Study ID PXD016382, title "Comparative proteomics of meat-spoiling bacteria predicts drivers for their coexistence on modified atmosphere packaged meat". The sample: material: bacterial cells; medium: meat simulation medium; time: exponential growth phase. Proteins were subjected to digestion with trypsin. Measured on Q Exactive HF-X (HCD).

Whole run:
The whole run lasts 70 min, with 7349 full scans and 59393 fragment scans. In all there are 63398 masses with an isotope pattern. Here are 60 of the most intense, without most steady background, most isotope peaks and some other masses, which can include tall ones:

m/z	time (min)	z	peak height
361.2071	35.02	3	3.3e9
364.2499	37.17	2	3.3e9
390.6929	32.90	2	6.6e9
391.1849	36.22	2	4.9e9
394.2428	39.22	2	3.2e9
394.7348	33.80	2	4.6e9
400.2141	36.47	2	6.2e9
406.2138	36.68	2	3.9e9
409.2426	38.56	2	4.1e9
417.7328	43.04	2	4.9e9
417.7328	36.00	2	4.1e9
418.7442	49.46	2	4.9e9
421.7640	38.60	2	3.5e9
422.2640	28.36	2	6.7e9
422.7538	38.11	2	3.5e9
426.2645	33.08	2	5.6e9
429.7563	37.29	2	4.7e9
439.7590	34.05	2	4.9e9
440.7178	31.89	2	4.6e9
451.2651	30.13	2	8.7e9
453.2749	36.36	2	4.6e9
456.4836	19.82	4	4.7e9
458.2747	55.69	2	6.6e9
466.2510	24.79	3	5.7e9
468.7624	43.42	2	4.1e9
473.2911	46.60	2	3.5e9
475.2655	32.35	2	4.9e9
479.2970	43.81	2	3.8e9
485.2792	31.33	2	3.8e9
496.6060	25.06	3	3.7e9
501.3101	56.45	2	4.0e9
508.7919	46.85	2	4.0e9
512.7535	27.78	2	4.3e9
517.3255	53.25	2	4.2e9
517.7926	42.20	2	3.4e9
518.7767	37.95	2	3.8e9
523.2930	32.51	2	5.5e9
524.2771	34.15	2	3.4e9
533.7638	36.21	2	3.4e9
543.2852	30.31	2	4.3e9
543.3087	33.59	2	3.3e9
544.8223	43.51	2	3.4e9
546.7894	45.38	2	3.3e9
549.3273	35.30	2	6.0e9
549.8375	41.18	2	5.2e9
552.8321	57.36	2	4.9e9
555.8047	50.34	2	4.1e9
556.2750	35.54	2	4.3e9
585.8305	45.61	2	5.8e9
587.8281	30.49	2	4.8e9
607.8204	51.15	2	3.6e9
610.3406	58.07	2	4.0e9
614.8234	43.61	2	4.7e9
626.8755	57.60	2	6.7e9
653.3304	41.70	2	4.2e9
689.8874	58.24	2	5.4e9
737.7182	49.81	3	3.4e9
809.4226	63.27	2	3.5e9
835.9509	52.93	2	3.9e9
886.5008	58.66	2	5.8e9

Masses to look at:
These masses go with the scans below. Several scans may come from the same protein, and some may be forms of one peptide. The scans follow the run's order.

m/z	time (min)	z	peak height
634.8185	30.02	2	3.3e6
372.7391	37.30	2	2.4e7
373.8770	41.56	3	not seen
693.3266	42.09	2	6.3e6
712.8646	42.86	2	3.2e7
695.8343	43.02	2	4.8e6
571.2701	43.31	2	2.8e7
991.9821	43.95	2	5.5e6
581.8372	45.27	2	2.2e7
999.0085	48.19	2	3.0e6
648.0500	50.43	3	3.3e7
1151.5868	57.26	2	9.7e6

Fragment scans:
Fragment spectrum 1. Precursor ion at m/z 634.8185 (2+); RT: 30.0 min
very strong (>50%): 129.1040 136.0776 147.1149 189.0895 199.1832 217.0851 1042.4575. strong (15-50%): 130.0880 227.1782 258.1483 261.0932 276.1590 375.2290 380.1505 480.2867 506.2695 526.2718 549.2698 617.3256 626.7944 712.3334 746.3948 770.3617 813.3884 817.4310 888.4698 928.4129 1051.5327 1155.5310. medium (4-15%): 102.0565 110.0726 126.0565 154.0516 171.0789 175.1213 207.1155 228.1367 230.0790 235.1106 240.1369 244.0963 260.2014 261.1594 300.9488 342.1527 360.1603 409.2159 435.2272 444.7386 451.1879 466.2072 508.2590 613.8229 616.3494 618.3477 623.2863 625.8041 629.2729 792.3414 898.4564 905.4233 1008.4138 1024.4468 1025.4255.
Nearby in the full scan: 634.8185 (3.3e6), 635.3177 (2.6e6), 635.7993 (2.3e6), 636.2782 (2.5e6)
Proposed peptides:
  ILNDTYNSSNK: very strong, 99%
Source protein: Multimodular transpeptidase-transglycosylase (C122C_1250, A0ABP2B3S5)
What each peak is:
y1-H2O 129.1040
y1-NH3 130.0880
Y immonium 136.0776
y1 147.1149
a2 199.1832
b2 227.1782
y2 261.1594
internal-DTY 380.1505
y4 435.2272
y5 549.2698
y6 712.3334
y7 813.3884
y8 928.4129
y9-H2O 1024.4468
y9-NH3 1025.4255
y9 1042.4575

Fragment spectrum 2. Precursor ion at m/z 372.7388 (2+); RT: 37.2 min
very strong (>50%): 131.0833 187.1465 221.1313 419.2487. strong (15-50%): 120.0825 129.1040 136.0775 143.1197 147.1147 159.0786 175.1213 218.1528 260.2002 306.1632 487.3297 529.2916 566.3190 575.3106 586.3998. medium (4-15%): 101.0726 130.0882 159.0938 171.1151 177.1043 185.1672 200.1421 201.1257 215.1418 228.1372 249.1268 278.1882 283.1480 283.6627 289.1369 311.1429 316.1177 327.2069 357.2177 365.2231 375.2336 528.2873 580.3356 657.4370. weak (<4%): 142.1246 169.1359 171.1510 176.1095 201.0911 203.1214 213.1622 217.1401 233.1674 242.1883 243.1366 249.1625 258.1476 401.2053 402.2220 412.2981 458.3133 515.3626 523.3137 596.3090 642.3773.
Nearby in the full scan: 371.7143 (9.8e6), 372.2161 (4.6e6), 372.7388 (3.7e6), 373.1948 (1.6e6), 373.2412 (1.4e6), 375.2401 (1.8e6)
Proposed peptides:
  SAVLNLK: weak, 40%
  SAVLNIK: weak, 40%
Mass alone cannot separate the I and L versions.
Source protein: Multimodular transpeptidase-transglycosylase (C122C_1250, A0ABP2B3S5), if the peptide is right
What each peak is (best match):
y1-H2O 129.1040
y1-NH3 130.0882
a2 131.0833
y1 147.1147
b2 159.0786
y2-H2O 242.1883
b3 258.1476
y2 260.2002
internal-VLN 327.2069
y3-NH3 357.2177
y4 487.3297
y5 586.3998
y6 657.4370

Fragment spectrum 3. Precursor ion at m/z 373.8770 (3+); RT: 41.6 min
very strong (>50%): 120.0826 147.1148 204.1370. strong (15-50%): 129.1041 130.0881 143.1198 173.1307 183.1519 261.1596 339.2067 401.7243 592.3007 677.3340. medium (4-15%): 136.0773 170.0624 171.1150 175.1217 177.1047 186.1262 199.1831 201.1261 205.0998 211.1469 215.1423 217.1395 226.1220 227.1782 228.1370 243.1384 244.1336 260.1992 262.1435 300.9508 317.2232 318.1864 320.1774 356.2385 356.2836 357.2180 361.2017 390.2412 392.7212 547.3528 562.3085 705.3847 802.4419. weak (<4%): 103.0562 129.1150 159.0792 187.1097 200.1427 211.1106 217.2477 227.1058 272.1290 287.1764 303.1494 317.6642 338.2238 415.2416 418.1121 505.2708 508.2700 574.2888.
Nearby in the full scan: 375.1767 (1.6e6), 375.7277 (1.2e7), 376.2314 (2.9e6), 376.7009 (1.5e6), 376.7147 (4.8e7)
Proposed peptides:
  FGLPLSDKDK: very strong, 99%
Source protein: Multimodular transpeptidase-transglycosylase (C122C_1250, A0ABP2B3S5)
What each peak is:
F immonium 120.0826
y1-H2O 129.1041
y1-NH3 130.0881
internal-GL-CO 143.1198
y1 147.1148
internal-GL 171.1150
internal-LS-CO 173.1307
a2 177.1047
internal-LP-CO 183.1519
y3-NH3++ 187.1097
internal-LS 201.1261
b2 205.0998
internal-LP 211.1469
y2-H2O 244.1336
y2 262.1435
b3 318.1864
y3 390.2412
y7-H2O++ 392.7212
y7++ 401.7243
b4 415.2416
y4 505.2708
y5-H2O 574.2888
y5 592.3007
y6 705.3847
y7 802.4419

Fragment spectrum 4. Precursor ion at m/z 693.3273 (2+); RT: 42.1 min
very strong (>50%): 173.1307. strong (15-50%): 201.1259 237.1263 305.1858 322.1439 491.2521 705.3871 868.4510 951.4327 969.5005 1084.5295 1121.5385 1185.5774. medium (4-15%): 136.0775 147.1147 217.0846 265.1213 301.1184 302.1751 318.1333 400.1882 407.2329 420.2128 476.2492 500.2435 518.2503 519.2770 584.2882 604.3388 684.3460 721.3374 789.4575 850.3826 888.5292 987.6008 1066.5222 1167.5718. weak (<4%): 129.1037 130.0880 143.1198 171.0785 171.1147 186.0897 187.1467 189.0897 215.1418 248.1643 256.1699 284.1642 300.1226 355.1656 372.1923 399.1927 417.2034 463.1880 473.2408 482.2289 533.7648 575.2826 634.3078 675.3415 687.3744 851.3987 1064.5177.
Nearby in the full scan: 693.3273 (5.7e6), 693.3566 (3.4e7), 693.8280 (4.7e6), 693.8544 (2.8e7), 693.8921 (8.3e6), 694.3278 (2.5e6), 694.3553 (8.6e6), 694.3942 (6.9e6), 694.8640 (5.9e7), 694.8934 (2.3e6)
Proposed peptides:
  TYGLTESDVMNR: strong, 90%
Source protein: Multimodular transpeptidase-transglycosylase (C122C_1250, A0ABP2B3S5)
What each peak is:
Y immonium 136.0775
a2 237.1263
b2 265.1213
internal-TES-H2O 300.1226
internal-TES 318.1333
b3 322.1439
y4 519.2770
y5 634.3078
y6 721.3374
y7 850.3826
y8 951.4327
y9 1064.5177
y10 1121.5385

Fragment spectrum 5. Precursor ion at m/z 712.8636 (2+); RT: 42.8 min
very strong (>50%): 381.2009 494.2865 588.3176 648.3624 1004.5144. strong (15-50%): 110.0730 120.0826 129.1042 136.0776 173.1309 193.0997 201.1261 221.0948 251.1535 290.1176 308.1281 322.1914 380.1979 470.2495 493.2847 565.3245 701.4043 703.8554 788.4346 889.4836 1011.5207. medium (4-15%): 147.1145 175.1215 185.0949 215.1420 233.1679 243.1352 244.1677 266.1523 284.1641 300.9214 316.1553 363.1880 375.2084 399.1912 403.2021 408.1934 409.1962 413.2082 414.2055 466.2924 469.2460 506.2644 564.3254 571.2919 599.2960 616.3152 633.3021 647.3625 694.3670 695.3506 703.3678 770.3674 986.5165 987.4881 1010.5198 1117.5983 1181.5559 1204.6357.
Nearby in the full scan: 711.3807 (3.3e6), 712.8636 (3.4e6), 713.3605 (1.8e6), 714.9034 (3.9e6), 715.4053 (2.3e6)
Proposed peptides:
  GYSIDTSLPNTTR: very strong, 99%
Source protein: Multimodular transpeptidase-transglycosylase (C122C_1250, A0ABP2B3S5)
What each peak is:
Y immonium 136.0776
y1 175.1215
a2 193.0997
b2 221.0948
b3-H2O 290.1176
b3 308.1281
internal-SID 316.1553
b4-H2O 403.2021
internal-PNTT 414.2055
y5-NH3 571.2919
y5 588.3176
y6 701.4043
precursor-H2O++ 703.8554
y7 788.4346
y8 889.4836
y9-NH3 987.4881
y9 1004.5144
y10 1117.5983
y11 1204.6357

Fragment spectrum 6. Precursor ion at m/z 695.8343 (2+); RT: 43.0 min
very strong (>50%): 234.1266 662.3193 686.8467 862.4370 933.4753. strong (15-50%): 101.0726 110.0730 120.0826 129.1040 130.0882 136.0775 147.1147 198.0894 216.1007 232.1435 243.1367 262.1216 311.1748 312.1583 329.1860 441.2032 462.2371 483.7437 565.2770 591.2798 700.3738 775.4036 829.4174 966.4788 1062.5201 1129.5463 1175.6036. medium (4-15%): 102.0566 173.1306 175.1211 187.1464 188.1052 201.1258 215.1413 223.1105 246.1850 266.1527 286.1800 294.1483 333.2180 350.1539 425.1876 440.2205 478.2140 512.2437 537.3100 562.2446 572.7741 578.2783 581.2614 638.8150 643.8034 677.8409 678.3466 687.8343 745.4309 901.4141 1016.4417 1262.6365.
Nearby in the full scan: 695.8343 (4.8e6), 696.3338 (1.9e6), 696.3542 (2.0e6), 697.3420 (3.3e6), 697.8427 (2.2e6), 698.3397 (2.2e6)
Proposed peptides:
  NFYHEYGFSVK: very strong, 99%
Source protein: Multimodular transpeptidase-transglycosylase (C122C_1250, A0ABP2B3S5)
What each peak is:
E immonium 102.0566
H immonium 110.0730
F immonium 120.0826
y1-H2O 129.1040
y1-NH3 130.0882
Y immonium 136.0775
y1 147.1147
a2 234.1266
y2 246.1850
b2 262.1216
y3 333.2180
b3 425.1876
y8++ 483.7437
y5 537.3100
b4 562.2446
y9++ 565.2770
y10++ 638.8150
y6 700.3738
y7 829.4174
y8 966.4788
y9 1129.5463
Looks chimeric with: QSLEASLAETEGR, charge 2, m/z 695.85; its peaks: y1 175.1211, b2 216.1007, y2 232.1435, b3 329.1860, y4 462.2371, y5 591.2798, y6 662.3193, y7 775.4036, y8 862.4370, y9 933.4753, y10 1062.5201, y11 1175.6036, y12 1262.6365

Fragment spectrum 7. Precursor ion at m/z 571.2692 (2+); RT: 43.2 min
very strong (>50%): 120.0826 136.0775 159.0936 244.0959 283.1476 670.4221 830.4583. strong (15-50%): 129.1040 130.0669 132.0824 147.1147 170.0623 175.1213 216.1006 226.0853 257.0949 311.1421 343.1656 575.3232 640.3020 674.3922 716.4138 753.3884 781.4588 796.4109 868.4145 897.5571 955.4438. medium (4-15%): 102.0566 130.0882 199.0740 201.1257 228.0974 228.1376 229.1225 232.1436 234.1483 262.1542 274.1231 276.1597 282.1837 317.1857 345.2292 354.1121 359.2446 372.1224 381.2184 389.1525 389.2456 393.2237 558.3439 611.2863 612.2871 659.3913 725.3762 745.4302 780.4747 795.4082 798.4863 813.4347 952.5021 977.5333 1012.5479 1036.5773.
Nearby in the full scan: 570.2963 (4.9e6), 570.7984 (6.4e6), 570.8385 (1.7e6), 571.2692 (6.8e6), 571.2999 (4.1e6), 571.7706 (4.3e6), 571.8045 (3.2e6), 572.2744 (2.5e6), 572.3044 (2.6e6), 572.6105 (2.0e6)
Proposed peptides:
  WSDIGSDFSK: very strong, 99%
Source protein: Multimodular transpeptidase-transglycosylase (C122C_1250, A0ABP2B3S5)
What each peak is:
F immonium 120.0826
y1-H2O 129.1040
y1-NH3 130.0882
y1 147.1147
W immonium 159.0936
y2 234.1483
b2 274.1231
y3 381.2184
b3 389.1525
y6 640.3020
y7 753.3884
y8 868.4145
y9 955.4438
Looks chimeric with: YFNGTNVLGR, charge 2, m/z 570.80; its peaks: y1 175.1213, y2 232.1436, b2 311.1421, y3 345.2292, y5 558.3439, y6 659.3913, y7 716.4138, y8 830.4583, y9 977.5333

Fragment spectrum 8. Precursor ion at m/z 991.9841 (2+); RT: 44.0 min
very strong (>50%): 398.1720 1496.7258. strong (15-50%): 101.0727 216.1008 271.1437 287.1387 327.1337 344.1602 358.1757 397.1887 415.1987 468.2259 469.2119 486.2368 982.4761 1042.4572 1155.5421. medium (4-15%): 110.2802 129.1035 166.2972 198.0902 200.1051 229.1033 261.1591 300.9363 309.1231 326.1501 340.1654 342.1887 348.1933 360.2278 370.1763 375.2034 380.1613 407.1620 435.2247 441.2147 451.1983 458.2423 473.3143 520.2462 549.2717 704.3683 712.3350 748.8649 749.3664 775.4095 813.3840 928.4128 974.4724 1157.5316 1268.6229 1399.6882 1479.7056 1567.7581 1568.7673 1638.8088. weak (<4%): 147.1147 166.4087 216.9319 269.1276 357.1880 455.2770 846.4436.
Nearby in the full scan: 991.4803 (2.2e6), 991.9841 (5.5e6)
Proposed peptides:
  QSQAAPMILNDTYNSSNK at M+1: very strong, 99%
Source protein: Multimodular transpeptidase-transglycosylase (C122C_1250, A0ABP2B3S5)
What each peak is:
a1 101.0727
y1-H2O 129.1035
y1 147.1147
b2-H2O 198.0902
internal-QA 200.1051
b2 216.1008
internal-PM 229.1033
y2 261.1591
internal-SQA-H2O 269.1276
internal-QAA 271.1437
internal-SQA 287.1387
b3-H2O 326.1501
b3-NH3 327.1337
internal-PMI 342.1887
b3 344.1602
y3 348.1933
internal-SQAA 358.1757
b4-H2O 397.1887
b4-NH3 398.1720
b4 415.1987
y4 435.2247
internal-PMIL 455.2770
a5 458.2423
b5-H2O 468.2259
b5-NH3 469.2119
b5 486.2368
y5 549.2717
y6 712.3350
y13++ 748.8649
y13++ M+1 749.3664
y7 813.3840
y8 928.4128
precursor-H2O++ 982.4761
y9 1042.4572
y10 1155.5421
y11 1268.6229
y13-NH3 1479.7056
y13 1496.7258
y14 1567.7581
y14 M+1 1568.7673
y15 1638.8088

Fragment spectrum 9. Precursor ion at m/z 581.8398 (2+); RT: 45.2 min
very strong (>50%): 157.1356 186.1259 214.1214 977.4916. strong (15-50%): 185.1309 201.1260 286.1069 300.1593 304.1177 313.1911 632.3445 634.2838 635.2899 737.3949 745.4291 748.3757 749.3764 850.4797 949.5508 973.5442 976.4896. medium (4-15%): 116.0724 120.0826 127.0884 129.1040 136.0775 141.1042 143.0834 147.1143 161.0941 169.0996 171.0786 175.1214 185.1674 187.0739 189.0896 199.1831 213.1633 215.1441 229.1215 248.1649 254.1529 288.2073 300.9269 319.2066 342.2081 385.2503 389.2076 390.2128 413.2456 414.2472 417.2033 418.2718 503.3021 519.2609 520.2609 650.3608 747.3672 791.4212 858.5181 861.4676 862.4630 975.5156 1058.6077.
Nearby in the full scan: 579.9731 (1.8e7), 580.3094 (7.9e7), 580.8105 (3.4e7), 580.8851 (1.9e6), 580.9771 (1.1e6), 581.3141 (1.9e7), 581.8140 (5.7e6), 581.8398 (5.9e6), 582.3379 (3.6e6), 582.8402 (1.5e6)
Proposed peptides:
  NVVLSTMVATK: strong, 90%
Source protein: Multimodular transpeptidase-transglycosylase (C122C_1250, A0ABP2B3S5)
What each peak is:
y1-H2O 129.1040
y1 147.1143
a2 186.1259
b2 214.1214
y2 248.1649
b3 313.1911
y4 418.2718
y6 650.3608
y7 737.3949
y8 850.4797
y9 949.5508
Looks chimeric with: AIDLIDEAGSR, charge 2, m/z 580.31; its peaks: y1 175.1214, b2 185.1309, b3 300.1593, y4 390.2128, b4 413.2456, y5 519.2609, y6 634.2838, y7 747.3672

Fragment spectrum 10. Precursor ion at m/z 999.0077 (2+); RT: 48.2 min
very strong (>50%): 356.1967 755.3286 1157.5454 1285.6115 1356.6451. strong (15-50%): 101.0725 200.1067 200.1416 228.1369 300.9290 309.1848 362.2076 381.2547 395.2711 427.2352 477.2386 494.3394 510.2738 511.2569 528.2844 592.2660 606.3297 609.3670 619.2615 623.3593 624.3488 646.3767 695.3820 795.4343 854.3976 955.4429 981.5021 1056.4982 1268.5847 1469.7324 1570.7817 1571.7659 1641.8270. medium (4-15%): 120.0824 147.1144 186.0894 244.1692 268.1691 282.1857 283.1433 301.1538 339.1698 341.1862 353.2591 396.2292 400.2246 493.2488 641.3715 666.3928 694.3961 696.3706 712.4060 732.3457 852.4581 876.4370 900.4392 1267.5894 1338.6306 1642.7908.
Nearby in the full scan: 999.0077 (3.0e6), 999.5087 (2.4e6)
Proposed peptides:
  NLQATLAQTTTVYDDSGAK: very strong, 99%
Source protein: Multimodular transpeptidase-transglycosylase (C122C_1250, A0ABP2B3S5)
What each peak is:
Q immonium 101.0725
y1 147.1144
internal-QA 200.1067
a2 200.1416
b2 228.1369
internal-QAT-H2O 283.1433
internal-QAT 301.1538
b3-NH3 339.1698
b3 356.1967
y4 362.2076
b4 427.2352
y5 477.2386
b5-H2O 510.2738
b5-NH3 511.2569
b5 528.2844
y6 592.2660
b6-H2O 623.3593
b6-NH3 624.3488
b6 641.3715
b7-H2O 694.3961
b7-NH3 695.3820
b7 712.4060
y7 755.3286
y8 854.3976
y17-H2O++ 876.4370
y9 955.4429
y10 1056.4982
y11 1157.5454
y12-H2O 1267.5894
y12-NH3 1268.5847
y12 1285.6115
y13-H2O 1338.6306
y13 1356.6451
y14 1469.7324
y15 1570.7817
y16 1641.8270

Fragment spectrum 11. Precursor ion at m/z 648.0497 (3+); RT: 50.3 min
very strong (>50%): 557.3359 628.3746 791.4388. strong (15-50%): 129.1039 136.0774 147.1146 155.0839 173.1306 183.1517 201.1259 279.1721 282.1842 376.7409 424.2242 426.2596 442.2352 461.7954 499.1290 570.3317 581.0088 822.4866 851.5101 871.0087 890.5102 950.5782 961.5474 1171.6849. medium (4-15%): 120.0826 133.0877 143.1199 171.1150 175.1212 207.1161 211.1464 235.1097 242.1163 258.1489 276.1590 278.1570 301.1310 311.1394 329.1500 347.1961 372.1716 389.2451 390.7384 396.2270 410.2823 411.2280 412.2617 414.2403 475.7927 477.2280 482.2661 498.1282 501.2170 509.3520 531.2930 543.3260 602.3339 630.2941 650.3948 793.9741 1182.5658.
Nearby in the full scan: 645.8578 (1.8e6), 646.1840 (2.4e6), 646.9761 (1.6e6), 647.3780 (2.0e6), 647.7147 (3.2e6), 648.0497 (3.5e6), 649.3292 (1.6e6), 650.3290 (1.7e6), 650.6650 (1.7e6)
Proposed peptides:
  LSPGSSIKPIAVYAPALEK at M+1: very strong, 99%
Source protein: Multimodular transpeptidase-transglycosylase (C122C_1250, A0ABP2B3S5)
What each peak is:
y1-H2O 129.1039
Y immonium 136.0774
internal-AV-CO 143.1199
y1 147.1146
internal-PG 155.0839
internal-AV 171.1150
a2 173.1306
internal-PI-CO 183.1517
b2 201.1259
internal-YA-CO 207.1161
internal-PI 211.1464
internal-YA 235.1097
internal-SPG 242.1163
y2-H2O 258.1489
y2 276.1590
y5++ 279.1721
internal-PIA 282.1842
internal-SPGS 329.1500
y3 389.2451
y7++ 396.2270
internal-KPIA 410.2823
internal-PALE 411.2280
a5 414.2403
b5-H2O 424.2242
b5 442.2352
y5 557.3359
internal-PGSSIK 570.3317
y17+++ 581.0088
y6 628.3746
y12++ 650.3948
y7 791.4388
y15++ 793.9741
y16++ 822.4866
y17++ 871.0087
y8 890.5102
y9 961.5474
y11 1171.6849

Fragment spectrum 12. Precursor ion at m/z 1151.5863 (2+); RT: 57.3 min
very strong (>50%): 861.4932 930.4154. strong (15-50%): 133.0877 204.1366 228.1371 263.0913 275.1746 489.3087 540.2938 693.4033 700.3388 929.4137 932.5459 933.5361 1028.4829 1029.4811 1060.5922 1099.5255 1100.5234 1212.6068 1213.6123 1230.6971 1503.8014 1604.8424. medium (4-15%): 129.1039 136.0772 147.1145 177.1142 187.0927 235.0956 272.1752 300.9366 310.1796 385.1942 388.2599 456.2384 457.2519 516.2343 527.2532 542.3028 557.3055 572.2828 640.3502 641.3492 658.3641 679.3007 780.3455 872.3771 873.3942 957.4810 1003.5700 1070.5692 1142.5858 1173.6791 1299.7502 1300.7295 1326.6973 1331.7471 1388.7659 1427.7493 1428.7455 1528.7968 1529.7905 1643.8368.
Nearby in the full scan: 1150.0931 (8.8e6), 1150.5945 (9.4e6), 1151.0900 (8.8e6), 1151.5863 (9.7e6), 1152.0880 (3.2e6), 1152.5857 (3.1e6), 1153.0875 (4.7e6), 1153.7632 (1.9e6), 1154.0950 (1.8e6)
Proposed peptides:
  MMLGTYTN[+0.9840]GTGLGAAPAGFTIAGK at M+1: strong, 90%
Source protein: Multimodular transpeptidase-transglycosylase (C122C_1250, A0ABP2B3S5)
What each peak is:
y1-H2O 129.1039
Y immonium 136.0772
y1 147.1145
y2 204.1366
internal-GLG 228.1371
a2 235.0956
b2 263.0913
y3 275.1746
y4 388.2599
y5 489.3087
b5-H2O 516.2343
b6-H2O 679.3007
y7 693.4033
b7-H2O 780.3455
y9 861.4932
y11 1003.5700
y12 1060.5922
y13 1173.6791
y14 1230.6971
y15 1331.7471
y16 1388.7659
y17 1503.8014
y18 1604.8424

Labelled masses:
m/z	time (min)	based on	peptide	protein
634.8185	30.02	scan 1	ILNDTYNSSNK	Multimodular transpeptidase-transglycosylase (A0ABP2B3S5)
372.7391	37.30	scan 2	SAVLNLK (only a guess)	Multimodular transpeptidase-transglycosylase (A0ABP2B3S5), if the peptide is right
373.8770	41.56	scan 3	FGLPLSDKDK	Multimodular transpeptidase-transglycosylase (A0ABP2B3S5)
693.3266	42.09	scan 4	TYGLTESDVMNR	Multimodular transpeptidase-transglycosylase (A0ABP2B3S5)
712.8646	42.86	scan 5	GYSIDTSLPNTTR	Multimodular transpeptidase-transglycosylase (A0ABP2B3S5)
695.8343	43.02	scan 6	NFYHEYGFSVK	Multimodular transpeptidase-transglycosylase (A0ABP2B3S5)
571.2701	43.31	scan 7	WSDIGSDFSK	Multimodular transpeptidase-transglycosylase (A0ABP2B3S5)
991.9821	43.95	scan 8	QSQAAPMILNDTYNSSNK at M+1	Multimodular transpeptidase-transglycosylase (A0ABP2B3S5)
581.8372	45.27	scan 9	NVVLSTMVATK	Multimodular transpeptidase-transglycosylase (A0ABP2B3S5)
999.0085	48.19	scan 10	NLQATLAQTTTVYDDSGAK	Multimodular transpeptidase-transglycosylase (A0ABP2B3S5)
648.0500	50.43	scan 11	LSPGSSIKPIAVYAPALEK at M+1	Multimodular transpeptidase-transglycosylase (A0ABP2B3S5)
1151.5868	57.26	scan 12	MMLGTYTN[+0.9840]GTGLGAAPAGFTIAGK at M+1	Multimodular transpeptidase-transglycosylase (A0ABP2B3S5)

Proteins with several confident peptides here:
- Scans 1, 3, 4, 5, 6, 7, 8, 9, 10, 11 and 12: 11 peptides of Multimodular transpeptidase-transglycosylase (C122C_1250, A0ABP2B3S5). These scans cover residues 54-72, 104-114, 243-253, 262-279, 296-307, 377-408, 461-470, 541-564 and 655-664 of its 686 residues. Scan 2 may belong here too.